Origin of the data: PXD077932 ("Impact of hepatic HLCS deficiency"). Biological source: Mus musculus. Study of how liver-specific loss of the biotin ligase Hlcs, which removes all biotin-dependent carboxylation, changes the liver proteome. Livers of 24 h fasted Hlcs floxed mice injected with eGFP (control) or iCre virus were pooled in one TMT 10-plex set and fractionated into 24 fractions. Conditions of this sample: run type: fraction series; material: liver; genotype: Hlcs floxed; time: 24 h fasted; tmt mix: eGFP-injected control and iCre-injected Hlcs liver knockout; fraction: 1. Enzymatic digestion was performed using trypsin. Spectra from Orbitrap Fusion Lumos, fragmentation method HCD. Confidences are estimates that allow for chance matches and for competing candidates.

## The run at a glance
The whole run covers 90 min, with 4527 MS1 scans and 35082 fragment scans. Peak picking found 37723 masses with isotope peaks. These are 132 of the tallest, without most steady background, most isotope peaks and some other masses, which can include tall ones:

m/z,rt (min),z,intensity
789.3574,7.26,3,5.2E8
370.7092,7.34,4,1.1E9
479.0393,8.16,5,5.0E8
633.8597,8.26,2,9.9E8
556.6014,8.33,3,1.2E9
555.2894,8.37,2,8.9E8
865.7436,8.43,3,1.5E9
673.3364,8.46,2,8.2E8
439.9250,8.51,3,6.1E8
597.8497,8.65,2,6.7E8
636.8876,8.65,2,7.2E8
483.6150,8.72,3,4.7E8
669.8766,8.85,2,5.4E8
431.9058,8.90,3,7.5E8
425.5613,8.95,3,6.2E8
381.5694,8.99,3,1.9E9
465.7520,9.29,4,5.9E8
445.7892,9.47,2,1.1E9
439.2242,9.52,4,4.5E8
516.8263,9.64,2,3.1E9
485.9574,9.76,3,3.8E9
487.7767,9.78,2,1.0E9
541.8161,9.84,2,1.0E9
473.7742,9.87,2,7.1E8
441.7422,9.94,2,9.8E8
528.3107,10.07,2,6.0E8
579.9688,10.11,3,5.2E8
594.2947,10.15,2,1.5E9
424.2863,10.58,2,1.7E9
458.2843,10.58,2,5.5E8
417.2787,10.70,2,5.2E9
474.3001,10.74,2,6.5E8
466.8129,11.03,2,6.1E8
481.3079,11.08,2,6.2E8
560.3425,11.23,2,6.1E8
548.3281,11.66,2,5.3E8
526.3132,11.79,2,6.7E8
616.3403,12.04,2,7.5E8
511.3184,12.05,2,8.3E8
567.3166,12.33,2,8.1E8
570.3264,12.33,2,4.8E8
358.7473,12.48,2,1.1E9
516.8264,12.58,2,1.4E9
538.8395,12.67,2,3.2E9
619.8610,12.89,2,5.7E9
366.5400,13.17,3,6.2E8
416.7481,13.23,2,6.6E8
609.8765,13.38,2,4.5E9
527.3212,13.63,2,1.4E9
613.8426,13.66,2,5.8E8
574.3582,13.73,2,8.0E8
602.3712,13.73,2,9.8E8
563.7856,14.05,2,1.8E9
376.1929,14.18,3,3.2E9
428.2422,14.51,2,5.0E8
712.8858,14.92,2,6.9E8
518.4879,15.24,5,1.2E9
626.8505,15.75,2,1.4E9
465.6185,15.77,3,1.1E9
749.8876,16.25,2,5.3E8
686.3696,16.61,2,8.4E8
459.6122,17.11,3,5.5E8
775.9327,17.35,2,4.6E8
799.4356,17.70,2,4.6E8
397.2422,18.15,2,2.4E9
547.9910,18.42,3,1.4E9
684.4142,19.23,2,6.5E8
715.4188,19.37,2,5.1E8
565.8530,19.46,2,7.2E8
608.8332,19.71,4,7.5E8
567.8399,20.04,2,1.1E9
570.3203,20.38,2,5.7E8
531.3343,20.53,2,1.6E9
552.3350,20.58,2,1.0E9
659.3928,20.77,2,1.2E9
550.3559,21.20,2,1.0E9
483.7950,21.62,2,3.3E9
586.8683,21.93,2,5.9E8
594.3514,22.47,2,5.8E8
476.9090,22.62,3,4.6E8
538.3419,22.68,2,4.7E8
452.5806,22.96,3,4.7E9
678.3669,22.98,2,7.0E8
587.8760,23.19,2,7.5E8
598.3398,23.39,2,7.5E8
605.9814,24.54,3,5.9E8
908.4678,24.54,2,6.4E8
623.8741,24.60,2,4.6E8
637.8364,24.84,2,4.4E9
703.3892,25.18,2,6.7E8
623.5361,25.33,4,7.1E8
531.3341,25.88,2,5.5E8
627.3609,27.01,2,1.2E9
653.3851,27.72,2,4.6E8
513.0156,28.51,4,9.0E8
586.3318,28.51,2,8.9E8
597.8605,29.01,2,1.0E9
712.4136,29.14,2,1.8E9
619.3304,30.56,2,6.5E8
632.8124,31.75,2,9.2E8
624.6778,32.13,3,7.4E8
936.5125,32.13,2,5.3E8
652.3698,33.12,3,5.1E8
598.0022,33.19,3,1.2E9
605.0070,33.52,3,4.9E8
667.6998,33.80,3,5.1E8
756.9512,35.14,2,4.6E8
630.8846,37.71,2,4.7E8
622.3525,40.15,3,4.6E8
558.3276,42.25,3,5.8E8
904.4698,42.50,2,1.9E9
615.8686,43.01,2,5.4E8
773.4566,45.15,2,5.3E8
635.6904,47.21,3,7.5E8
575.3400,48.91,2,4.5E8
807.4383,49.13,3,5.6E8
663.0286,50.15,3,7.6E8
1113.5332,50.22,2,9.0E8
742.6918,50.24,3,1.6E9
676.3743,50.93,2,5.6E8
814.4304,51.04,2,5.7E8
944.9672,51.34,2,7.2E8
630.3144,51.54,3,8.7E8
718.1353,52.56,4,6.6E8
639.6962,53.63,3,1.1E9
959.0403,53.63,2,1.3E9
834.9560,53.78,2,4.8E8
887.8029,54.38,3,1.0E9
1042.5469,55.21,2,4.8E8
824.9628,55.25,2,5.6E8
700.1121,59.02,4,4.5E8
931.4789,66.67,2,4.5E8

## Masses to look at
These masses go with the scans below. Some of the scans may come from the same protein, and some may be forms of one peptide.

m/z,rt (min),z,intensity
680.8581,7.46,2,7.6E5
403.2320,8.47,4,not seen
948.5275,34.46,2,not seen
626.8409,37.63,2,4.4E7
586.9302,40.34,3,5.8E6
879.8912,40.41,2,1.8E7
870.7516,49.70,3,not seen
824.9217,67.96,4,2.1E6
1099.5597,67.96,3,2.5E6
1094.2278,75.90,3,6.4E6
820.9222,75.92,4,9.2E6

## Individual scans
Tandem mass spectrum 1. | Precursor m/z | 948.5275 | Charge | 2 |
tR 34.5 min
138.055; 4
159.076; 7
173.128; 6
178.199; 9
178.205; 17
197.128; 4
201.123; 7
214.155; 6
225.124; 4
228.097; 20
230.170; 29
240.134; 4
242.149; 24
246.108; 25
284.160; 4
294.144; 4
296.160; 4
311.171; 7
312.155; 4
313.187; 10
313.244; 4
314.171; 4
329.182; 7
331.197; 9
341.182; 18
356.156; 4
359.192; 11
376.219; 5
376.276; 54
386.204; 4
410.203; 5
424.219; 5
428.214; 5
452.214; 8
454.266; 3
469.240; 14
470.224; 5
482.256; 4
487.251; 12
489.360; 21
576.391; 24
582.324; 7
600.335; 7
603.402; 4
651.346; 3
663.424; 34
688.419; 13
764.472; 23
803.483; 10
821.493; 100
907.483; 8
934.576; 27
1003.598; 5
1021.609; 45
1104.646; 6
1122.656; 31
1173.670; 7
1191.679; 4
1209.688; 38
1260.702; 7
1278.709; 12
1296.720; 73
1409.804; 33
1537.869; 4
Assigned peaks: 376.276 is y_1; 489.360 is y_2; 576.391 is y_3; 663.424 is y_4; 764.472 is y_5; 821.493 is y_6; 934.576 is y_7; 1021.609 is y_8; 1122.656 is y_9; 1209.688 is y_10; 1296.720 is y_11; 1409.804 is y_12; 1537.869 is y_13; 159.076 is b_2; 246.108 is b_3; 359.192 is b_4; 487.251 is b_5; 600.335 is b_6; 803.483 is y_6-H2O; 1003.598 is y_8-H2O; 1104.646 is y_9-H2O; 1191.679 is y_10-H2O; 1278.709 is y_11-H2O; 228.097 is b_3-H2O; 341.182 is b_4-H2O; 469.240 is b_5-H2O; 470.224 is b_5-NH3; 582.324 is b_6-H2O; 331.197 is a_4; 173.128 is SL-CO internal; 201.123 is SL internal; 214.155 is LQ-CO internal; 242.149 is LQ internal; 311.171 is SLQ-H2O internal; 329.182 is SLQ internal; 386.204 is GSLQ internal; 230.170 is cleaved tag
ID: TGSLQLSSTSIGTSSLK[TMT6plex]
Confidence: high
Alternatives: none close

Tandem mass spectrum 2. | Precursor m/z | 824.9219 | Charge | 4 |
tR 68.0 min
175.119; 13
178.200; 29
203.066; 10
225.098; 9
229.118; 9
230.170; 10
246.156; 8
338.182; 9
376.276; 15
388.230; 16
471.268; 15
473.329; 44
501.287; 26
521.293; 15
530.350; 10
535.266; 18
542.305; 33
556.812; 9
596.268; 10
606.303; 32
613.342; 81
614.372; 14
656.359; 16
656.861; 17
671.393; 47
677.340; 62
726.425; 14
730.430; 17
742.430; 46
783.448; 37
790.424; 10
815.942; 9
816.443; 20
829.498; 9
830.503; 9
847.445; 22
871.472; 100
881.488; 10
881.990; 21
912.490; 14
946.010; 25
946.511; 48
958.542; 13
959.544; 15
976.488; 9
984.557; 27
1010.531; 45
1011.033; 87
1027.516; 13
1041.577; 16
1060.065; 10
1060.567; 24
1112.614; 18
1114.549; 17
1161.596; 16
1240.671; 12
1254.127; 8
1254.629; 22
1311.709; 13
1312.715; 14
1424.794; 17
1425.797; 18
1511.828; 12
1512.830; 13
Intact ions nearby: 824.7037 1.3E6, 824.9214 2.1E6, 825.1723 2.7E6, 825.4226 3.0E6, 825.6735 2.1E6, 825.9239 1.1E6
Assigned peaks: 175.119 is y_1; 246.156 is y_2; 388.230 is y_4; 535.266 is y_5; 606.303 is y_6; 677.340 is y_7; 790.424 is y_8; 847.445 is y_9; 976.488 is y_10; 501.287 is b_3; 614.372 is b_4; 671.393 is b_5; 742.430 is b_6; 871.472 is b_7; 984.557 is b_8; 1041.577 is b_9; 1112.614 is b_10; 1240.671 is b_11; 1311.709 is b_12; 1424.794 is b_13; 1511.828 is b_14; 881.488 is b_16^2; 946.010 is b_17^2; 1010.531 is b_18^2; 1060.065 is b_19^2; 1254.127 is b_23^2; 471.268 is y_5-CH4SO; 542.305 is y_6-CH4SO; 613.342 is y_7-CH4SO; 726.425 is y_8-CH4SO; 783.448 is y_9-CH4SO; 912.490 is y_10-CH4SO; 1027.516 is y_11-CH4SO; 1114.549 is y_12-CH4SO; 815.942 is b_15-H2O^2; 203.066 is SD internal; 225.098 is SH internal; 229.118 is EV internal; 338.182 is ISH internal; 230.170 is cleaved tag; 946.511 is b_17^2 isotope; 1011.033 is b_18^2 isotope; 1254.629 is b_23^2 isotope; 1312.715 is b_12 isotope; 1425.797 is b_13 isotope; 1512.830 is b_14 isotope
ID: [TMT6plex]-AAELGAELGAQAISHLEEVSDEGIAAM[Oxidation]AAAR
Confidence: high
Alternatives: none close

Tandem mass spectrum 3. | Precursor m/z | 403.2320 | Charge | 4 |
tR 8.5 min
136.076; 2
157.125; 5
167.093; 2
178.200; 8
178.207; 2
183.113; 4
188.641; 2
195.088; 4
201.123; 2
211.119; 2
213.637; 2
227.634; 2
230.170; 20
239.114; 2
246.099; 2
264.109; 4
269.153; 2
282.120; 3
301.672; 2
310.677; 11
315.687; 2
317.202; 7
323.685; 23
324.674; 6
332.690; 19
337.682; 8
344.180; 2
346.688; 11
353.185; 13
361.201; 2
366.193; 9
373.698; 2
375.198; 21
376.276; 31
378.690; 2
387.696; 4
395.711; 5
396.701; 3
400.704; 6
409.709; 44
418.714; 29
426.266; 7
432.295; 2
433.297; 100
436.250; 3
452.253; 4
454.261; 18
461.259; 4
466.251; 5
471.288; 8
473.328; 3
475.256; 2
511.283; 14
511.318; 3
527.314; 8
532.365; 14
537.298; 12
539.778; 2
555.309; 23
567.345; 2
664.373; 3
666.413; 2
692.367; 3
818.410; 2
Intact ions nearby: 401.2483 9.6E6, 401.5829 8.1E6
Assigned peaks: 376.276 is y_1; 188.641 is y_1^2; 433.297 is y_2; 532.365 is y_3; 317.202 is b_1; 454.261 is b_2; 227.634 is b_2^2; 555.309 is b_3; 692.367 is b_4; 346.688 is b_4^2; 375.198 is b_5^2; 418.714 is b_6^2; 475.256 is b_7^2; 539.778 is b_8^2; 436.250 is b_2-H2O; 537.298 is b_3-H2O; 269.153 is b_3-H2O^2; 337.682 is b_4-H2O^2; 366.193 is b_5-H2O^2; 818.410 is b_6-H2O; 409.709 is b_6-H2O^2; 466.251 is b_7-H2O^2; 426.266 is a_2; 527.314 is a_3; 664.373 is a_4; 167.093 is HG-CO internal; 183.113 is SL-H2O internal; 195.088 is HG internal; 201.123 is SL internal; 211.119 is HT-CO internal; 239.114 is HT internal; 264.109 is HGS-H2O internal; 282.120 is HGS internal; 230.170 is cleaved tag
ID: [TMT6plex]-SHTHGSLEVGK[TMT6plex]
Confidence: high
Alternatives: none close

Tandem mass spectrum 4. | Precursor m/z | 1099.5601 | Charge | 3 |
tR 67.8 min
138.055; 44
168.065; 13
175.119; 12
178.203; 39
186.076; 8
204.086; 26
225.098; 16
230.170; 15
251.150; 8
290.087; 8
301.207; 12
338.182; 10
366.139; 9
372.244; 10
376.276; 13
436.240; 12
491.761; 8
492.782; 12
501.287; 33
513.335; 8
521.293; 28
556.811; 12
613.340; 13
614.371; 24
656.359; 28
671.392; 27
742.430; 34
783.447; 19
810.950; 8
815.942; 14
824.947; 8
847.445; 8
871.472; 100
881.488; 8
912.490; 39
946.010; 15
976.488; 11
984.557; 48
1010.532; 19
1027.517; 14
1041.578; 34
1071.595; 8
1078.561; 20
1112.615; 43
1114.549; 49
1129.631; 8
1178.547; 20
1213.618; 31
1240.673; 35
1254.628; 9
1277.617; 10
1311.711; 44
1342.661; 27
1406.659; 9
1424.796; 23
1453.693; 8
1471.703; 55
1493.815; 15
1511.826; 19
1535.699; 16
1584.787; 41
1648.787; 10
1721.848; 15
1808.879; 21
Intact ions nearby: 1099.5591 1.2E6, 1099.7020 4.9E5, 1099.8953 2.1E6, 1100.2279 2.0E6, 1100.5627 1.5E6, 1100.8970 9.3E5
The same neutral mass as scan 2, at another charge and at about the same time. The peaks in common include that scan's b_13, b_14, b_16^2, b_17^2, b_18^2, y_1, y_9 and y_10.
Assigned peaks: 175.119 is y_1; 847.445 is y_9; 976.488 is y_10; 1178.547 is y_12; 1277.617 is y_13; 1406.659 is y_14; 1535.699 is y_15; 1648.787 is y_16; 301.207 is b_1; 372.244 is b_2; 501.287 is b_3; 614.371 is b_4; 671.392 is b_5; 742.430 is b_6; 871.472 is b_7; 984.557 is b_8; 1041.578 is b_9; 1112.615 is b_10; 1240.673 is b_11; 1311.711 is b_12; 1424.796 is b_13; 1511.826 is b_14; 824.947 is b_15^2; 881.488 is b_16^2; 946.010 is b_17^2; 1010.532 is b_18^2; 613.340 is y_7-CH4SO; 783.447 is y_9-CH4SO; 912.490 is y_10-CH4SO; 1027.517 is y_11-CH4SO; 1114.549 is y_12-CH4SO; 1213.618 is y_13-CH4SO; 1342.661 is y_14-CH4SO; 1471.703 is y_15-CH4SO; 1584.787 is y_16-CH4SO; 1721.848 is y_17-CH4SO; 1808.879 is y_18-CH4SO; 1493.815 is b_14-H2O; 815.942 is b_15-H2O^2; 225.098 is SH internal; 251.150 is HL internal; 338.182 is ISH internal; 230.170 is cleaved tag
ID: [TMT6plex]-AAELGAELGAQAISHLEEVSDEGIAAM[Oxidation]AAAR
Confidence: high
Alternatives: none close

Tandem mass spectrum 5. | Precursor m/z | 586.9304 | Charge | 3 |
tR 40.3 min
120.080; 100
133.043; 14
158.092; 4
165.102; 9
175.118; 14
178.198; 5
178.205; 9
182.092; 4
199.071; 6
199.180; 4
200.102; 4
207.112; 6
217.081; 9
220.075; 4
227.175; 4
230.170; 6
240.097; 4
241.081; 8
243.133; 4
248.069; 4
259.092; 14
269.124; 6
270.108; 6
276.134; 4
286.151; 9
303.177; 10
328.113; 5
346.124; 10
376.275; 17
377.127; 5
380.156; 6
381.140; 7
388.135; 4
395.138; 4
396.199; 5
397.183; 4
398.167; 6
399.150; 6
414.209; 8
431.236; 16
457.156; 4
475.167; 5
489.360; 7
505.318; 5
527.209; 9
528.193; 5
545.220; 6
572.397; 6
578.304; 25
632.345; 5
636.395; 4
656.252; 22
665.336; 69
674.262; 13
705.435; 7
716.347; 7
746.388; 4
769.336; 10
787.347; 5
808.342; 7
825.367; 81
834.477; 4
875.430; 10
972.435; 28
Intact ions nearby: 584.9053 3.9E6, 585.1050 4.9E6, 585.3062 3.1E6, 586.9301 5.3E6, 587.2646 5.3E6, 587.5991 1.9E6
Assigned peaks: 175.118 is y_1; 303.177 is y_2; 431.236 is y_3; 578.304 is y_4; 665.336 is y_5; 825.367 is y_6; 972.435 is y_7; 200.102 is b_2; 545.220 is b_5; 674.262 is b_6; 787.347 is b_7; 158.092 is y_1-NH3; 286.151 is y_2-NH3; 414.209 is y_3-NH3; 808.342 is y_6-NH3; 182.092 is b_2-H2O; 269.124 is b_3-H2O; 270.108 is b_3-NH3; 398.167 is b_4-H2O; 399.150 is b_4-NH3; 527.209 is b_5-H2O; 528.193 is b_5-NH3; 656.252 is b_6-H2O; 769.336 is b_7-H2O; 199.071 is SE-H2O internal; 217.081 is SE internal; 220.075 is C[Carbamidomethyl]S-CO internal; 241.081 is EE-H2O internal; 243.133 is EL internal; 248.069 is C[Carbamidomethyl]S internal; 259.092 is EE internal; 276.134 is FQ internal; 328.113 is SEE-H2O internal; 346.124 is SEE internal; 377.127 is FC[Carbamidomethyl]S-H2O internal; 388.135 is EEE internal; 395.138 is FC[Carbamidomethyl]S internal; 475.167 is SEEE internal; 120.080 is immonium F; 133.043 is immonium C(cam)
ID: QASEEELFC[Carbamidomethyl]SFQQR
Confidence: high
Alternatives: none close

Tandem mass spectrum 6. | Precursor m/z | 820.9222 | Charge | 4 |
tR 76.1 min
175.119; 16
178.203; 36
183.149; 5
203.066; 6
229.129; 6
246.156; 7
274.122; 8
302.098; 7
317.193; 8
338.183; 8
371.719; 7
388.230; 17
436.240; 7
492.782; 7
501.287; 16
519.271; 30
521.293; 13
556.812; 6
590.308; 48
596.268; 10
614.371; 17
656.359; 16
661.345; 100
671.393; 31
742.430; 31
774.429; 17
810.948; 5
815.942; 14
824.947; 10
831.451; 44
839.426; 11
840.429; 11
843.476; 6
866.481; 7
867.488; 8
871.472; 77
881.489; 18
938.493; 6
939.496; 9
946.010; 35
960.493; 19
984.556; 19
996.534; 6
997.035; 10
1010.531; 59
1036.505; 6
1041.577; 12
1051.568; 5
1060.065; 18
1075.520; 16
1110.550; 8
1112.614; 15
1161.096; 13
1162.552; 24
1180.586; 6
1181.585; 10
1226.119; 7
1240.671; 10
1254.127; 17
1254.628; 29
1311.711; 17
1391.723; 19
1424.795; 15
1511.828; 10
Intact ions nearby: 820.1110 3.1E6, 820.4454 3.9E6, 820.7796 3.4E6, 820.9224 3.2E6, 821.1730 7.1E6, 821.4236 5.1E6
Against scan 4, the neutral mass is about 16.00 Da lighter. Shared peaks include that scan's b_12, b_13, b_14, b_15^2, b_16^2, b_17^2, b_18^2 and y_1. Shifted by that mass: scan 4's y_9 to 831.451, y_10 to 960.493, y_12 to 1162.552.
Assigned peaks: 175.119 is y_1; 246.156 is y_2; 317.193 is y_3; 388.230 is y_4; 519.271 is y_5; 590.308 is y_6; 661.345 is y_7; 774.429 is y_8; 831.451 is y_9; 960.493 is y_10; 1075.520 is y_11; 1162.552 is y_12; 501.287 is b_3; 614.371 is b_4; 671.393 is b_5; 742.430 is b_6; 871.472 is b_7; 984.556 is b_8; 1041.577 is b_9; 1112.614 is b_10; 1240.671 is b_11; 1311.711 is b_12; 1424.795 is b_13; 1511.828 is b_14; 824.947 is b_15^2; 881.489 is b_16^2; 946.010 is b_17^2; 1010.531 is b_18^2; 1060.065 is b_19^2; 1161.096 is b_21^2; 1254.127 is b_23^2; 229.129 is y_2-NH3; 815.942 is b_15-H2O^2; 843.476 is a_7; 203.066 is SD internal; 274.122 is AAM internal; 302.098 is DEG internal; 338.183 is ISH internal; 1254.628 is b_23^2 isotope
ID: [TMT6plex]-AAELGAELGAQAISHLEEVSDEGIAAMAAAR
Confidence: high
Alternatives: none close

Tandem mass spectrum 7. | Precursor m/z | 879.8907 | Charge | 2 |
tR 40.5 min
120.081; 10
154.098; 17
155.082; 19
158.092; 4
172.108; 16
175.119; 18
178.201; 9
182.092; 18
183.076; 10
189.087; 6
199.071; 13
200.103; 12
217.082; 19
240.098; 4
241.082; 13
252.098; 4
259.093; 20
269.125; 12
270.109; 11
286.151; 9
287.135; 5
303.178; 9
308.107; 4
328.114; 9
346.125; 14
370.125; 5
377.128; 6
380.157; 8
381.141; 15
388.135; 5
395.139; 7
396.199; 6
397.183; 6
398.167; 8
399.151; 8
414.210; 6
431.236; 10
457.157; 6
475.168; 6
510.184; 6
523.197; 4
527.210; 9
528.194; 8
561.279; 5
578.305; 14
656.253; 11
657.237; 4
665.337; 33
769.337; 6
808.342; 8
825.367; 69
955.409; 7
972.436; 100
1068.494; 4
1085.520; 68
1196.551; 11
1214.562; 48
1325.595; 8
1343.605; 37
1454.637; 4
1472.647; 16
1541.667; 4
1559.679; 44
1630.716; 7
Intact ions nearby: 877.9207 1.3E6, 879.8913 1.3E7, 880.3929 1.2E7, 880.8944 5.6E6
The same neutral mass as scan 5, at another charge and at about the same time. The peaks in common include scan 5's b_2, y_1, y_2, y_3, y_4, y_5, y_6 and y_7.
Assigned peaks: 175.119 is y_1; 303.178 is y_2; 431.236 is y_3; 578.305 is y_4; 665.337 is y_5; 825.367 is y_6; 972.436 is y_7; 1085.520 is y_8; 1214.562 is y_9; 1343.605 is y_10; 1472.647 is y_11; 1559.679 is y_12; 1630.716 is y_13; 200.103 is b_2; 287.135 is b_3; 158.092 is y_1-NH3; 286.151 is y_2-NH3; 414.210 is y_3-NH3; 561.279 is y_4-NH3; 808.342 is y_6-NH3; 955.409 is y_7-NH3; 1068.494 is y_8-NH3; 1196.551 is y_9-H2O; 1325.595 is y_10-H2O; 1454.637 is y_11-H2O; 1541.667 is y_12-H2O; 182.092 is b_2-H2O; 183.076 is b_2-NH3; 269.125 is b_3-H2O; 270.109 is b_3-NH3; 398.167 is b_4-H2O; 399.151 is b_4-NH3; 527.210 is b_5-H2O; 528.194 is b_5-NH3; 656.253 is b_6-H2O; 657.237 is b_6-NH3; 769.337 is b_7-H2O; 172.108 is a_2; 189.087 is SE-CO internal; 199.071 is SE-H2O internal; 217.082 is SE internal; 241.082 is EE-H2O internal; 259.093 is EE internal; 308.107 is FC[Carbamidomethyl] internal; 328.114 is SEE-H2O internal; 346.125 is SEE internal; 370.125 is EEE-H2O internal; 377.128 is FC[Carbamidomethyl]S-H2O internal; 388.135 is EEE internal; 395.139 is FC[Carbamidomethyl]S internal; 475.168 is SEEE internal; 523.197 is C[Carbamidomethyl]SFQ internal; 120.081 is immonium F
ID: QASEEELFC[Carbamidomethyl]SFQQR
Confidence: high
Alternatives: none close

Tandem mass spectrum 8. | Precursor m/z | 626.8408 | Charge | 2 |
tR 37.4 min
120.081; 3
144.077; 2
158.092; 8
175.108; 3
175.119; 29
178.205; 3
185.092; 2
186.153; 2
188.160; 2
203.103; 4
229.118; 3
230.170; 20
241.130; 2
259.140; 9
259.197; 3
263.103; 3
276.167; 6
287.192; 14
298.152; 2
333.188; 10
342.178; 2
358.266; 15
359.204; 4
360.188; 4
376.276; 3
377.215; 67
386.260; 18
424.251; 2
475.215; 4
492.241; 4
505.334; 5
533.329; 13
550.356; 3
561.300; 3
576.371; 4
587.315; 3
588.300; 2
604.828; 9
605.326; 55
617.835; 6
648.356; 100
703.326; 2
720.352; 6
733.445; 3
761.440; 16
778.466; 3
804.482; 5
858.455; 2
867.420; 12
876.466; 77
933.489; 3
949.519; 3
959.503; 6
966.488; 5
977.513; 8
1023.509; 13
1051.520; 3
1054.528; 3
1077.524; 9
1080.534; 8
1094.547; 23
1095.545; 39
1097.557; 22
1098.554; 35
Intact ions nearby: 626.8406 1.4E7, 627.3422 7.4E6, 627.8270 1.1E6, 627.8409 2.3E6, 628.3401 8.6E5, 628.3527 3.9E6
Assigned peaks: 175.119 is y_1; 276.167 is y_2; 377.215 is y_3; 492.241 is y_4; 605.326 is y_5; 720.352 is y_6; 867.420 is y_7; 966.488 is y_8; 287.192 is b_1; 386.260 is b_2; 533.329 is b_3; 648.356 is b_4; 761.440 is b_5; 876.466 is b_6; 977.513 is b_7; 158.092 is y_1-NH3; 259.140 is y_2-NH3; 359.204 is y_3-H2O; 360.188 is y_3-NH3; 475.215 is y_4-NH3; 587.315 is y_5-H2O; 588.300 is y_5-NH3; 703.326 is y_6-NH3; 858.455 is b_6-H2O; 959.503 is b_7-H2O; 259.197 is a_1; 358.266 is a_2; 505.334 is a_3; 733.445 is a_5; 949.519 is a_7; 617.835 is precursor-H2O^2; 175.108 is TT-CO internal; 185.092 is TT-H2O internal; 203.103 is TT internal; 229.118 is DL internal; 263.103 is FD internal; 120.081 is immonium F; 230.170 is cleaved tag
ID: [TMT6plex]-GVFDLDTTR
Confidence: high
Alternatives: none close

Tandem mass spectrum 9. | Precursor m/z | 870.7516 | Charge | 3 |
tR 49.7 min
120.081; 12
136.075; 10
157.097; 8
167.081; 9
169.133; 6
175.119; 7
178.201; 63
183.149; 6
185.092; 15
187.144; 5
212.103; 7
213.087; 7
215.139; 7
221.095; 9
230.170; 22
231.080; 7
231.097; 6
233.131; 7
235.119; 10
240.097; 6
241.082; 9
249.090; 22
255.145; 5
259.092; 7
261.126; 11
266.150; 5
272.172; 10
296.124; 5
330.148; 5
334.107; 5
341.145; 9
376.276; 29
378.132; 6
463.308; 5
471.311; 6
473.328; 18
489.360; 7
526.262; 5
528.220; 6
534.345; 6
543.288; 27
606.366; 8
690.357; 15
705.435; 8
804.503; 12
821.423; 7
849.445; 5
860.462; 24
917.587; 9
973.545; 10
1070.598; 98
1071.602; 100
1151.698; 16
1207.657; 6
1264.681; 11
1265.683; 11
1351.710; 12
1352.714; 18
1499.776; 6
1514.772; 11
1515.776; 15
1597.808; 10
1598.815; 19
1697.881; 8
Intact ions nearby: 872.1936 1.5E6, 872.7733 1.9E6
Assigned peaks: no ion series assigned
ID: not identified

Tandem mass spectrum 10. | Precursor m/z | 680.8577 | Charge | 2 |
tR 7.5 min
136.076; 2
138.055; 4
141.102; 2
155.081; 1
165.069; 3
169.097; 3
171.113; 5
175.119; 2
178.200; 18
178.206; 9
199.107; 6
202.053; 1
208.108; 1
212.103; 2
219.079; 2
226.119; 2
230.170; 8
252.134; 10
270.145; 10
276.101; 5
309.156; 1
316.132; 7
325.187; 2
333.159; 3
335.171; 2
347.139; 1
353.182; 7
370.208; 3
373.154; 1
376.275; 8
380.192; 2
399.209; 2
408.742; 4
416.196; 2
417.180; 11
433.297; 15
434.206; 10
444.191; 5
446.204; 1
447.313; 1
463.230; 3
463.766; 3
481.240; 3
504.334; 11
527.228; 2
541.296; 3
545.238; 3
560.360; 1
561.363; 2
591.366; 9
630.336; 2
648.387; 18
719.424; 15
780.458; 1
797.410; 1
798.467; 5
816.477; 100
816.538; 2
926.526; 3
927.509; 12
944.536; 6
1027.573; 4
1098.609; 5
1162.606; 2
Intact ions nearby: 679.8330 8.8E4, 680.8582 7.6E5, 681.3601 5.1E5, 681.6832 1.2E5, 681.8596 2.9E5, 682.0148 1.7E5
Assigned peaks: 376.275 is y_1; 433.297 is y_2; 504.334 is y_3; 591.366 is y_4; 648.387 is y_5; 719.424 is y_6; 816.477 is y_7; 408.742 is y_7^2; 944.536 is y_8; 1162.606 is y_10; 630.336 is y_11^2; 199.107 is b_2; 270.145 is b_3; 417.180 is b_4; 545.238 is b_5; 798.467 is y_7-H2O; 926.526 is y_8-H2O; 927.509 is y_8-NH3; 463.766 is y_8-H2O^2; 1027.573 is y_9-CH4SO; 1098.609 is y_10-CH4SO; 252.134 is b_3-H2O; 353.182 is b_4-CH4SO; 481.240 is b_5-CH4SO; 527.228 is b_5-H2O; 171.113 is a_2; 141.102 is PA-CO internal; 169.097 is PA internal; 219.079 is AM[Oxidation] internal; 226.119 is QP internal; 276.101 is M[Oxidation]Q internal; 316.132 is PAM[Oxidation] internal; 347.139 is AM[Oxidation]Q internal; 373.154 is M[Oxidation]QP internal; 444.191 is PAM[Oxidation]Q internal; 230.170 is cleaved tag
ID: TPAM[Oxidation]QPAGSAGK[TMT6plex]
Confidence: high
Alternatives: none close

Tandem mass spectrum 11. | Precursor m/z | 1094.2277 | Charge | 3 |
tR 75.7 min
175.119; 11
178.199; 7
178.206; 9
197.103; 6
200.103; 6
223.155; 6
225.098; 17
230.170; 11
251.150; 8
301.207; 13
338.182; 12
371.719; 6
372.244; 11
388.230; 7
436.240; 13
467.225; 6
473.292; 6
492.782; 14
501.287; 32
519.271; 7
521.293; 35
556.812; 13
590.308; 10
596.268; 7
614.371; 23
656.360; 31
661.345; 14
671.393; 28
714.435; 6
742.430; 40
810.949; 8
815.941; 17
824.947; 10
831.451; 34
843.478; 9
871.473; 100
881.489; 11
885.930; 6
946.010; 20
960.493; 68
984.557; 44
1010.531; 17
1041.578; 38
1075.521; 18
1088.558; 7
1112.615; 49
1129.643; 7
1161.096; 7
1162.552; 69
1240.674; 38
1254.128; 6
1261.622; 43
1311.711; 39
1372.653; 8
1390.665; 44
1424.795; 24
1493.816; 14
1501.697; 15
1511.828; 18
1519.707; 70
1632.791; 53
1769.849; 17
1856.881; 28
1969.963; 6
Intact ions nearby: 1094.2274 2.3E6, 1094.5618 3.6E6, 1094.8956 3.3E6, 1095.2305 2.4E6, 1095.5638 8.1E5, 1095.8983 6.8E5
The same neutral mass as scan 6, at another charge and at about the same time. The peaks in common include scan 6's y_4, y_5, y_6, y_7, y_9, y_10, y_11 and y_12.
Assigned peaks: 175.119 is y_1; 388.230 is y_4; 519.271 is y_5; 590.308 is y_6; 661.345 is y_7; 831.451 is y_9; 960.493 is y_10; 1075.521 is y_11; 1162.552 is y_12; 1261.622 is y_13; 1390.665 is y_14; 1519.707 is y_15; 1632.791 is y_16; 1769.849 is y_17; 1856.881 is y_18; 1969.963 is y_19; 301.207 is b_1; 372.244 is b_2; 501.287 is b_3; 614.371 is b_4; 671.393 is b_5; 742.430 is b_6; 871.473 is b_7; 984.557 is b_8; 1041.578 is b_9; 1112.615 is b_10; 1240.674 is b_11; 1311.711 is b_12; 1424.795 is b_13; 1511.828 is b_14; 824.947 is b_15^2; 881.489 is b_16^2; 946.010 is b_17^2; 1010.531 is b_18^2; 1161.096 is b_21^2; 1254.128 is b_23^2; 1372.653 is y_14-H2O; 1501.697 is y_15-H2O; 1493.816 is b_14-H2O; 815.941 is b_15-H2O^2; 473.292 is a_3; 714.435 is a_6; 843.478 is a_7; 1088.558 is precursor-NH3^3; 197.103 is SH-CO internal; 200.103 is AQ internal; 223.155 is HL-CO internal; 225.098 is SH internal; 251.150 is HL internal; 338.182 is ISH internal; 467.225 is SHLE internal; 230.170 is cleaved tag
ID: [TMT6plex]-AAELGAELGAQAISHLEEVSDEGIAAMAAAR
Confidence: high
Alternatives: none close

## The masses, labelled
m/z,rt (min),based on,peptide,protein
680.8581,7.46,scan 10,TPAM[Oxidation]QPAGSAGK[TMT6plex],Cobll1
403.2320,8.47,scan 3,[TMT6plex]-SHTHGSLEVGK[TMT6plex],Amdhd1
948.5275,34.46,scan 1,TGSLQLSSTSIGTSSLK[TMT6plex],Cobll1
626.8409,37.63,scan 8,[TMT6plex]-GVFDLDTTR,Amdhd1
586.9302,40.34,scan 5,QASEEELFC[Carbamidomethyl]SFQQR,Amdhd1
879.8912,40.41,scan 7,QASEEELFC[Carbamidomethyl]SFQQR,Amdhd1
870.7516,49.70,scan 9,no label,-
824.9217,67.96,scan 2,[TMT6plex]-AAELGAELGAQAISHLEEVSDEGIAAM[Oxidation]AAAR,Amdhd1
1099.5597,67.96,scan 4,[TMT6plex]-AAELGAELGAQAISHLEEVSDEGIAAM[Oxidation]AAAR,Amdhd1
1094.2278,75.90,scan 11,[TMT6plex]-AAELGAELGAQAISHLEEVSDEGIAAMAAAR,Amdhd1
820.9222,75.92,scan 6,[TMT6plex]-AAELGAELGAQAISHLEEVSDEGIAAMAAAR,Amdhd1

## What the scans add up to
- Scans 1 and 10: 2 peptides of Cordon-bleu protein-like 1 (Cobll1, Q3UMF0). These scans cover residues 16-27 and 382-398 of its 1273 residues.
- Scans 2, 3, 4, 5, 6, 7, 8 and 11: 4 peptides of Probable imidazolonepropionase (Amdhd1, Q9DBA8). These scans cover residues 128-141, 236-244, 269-299 and 377-387 of its 426 residues.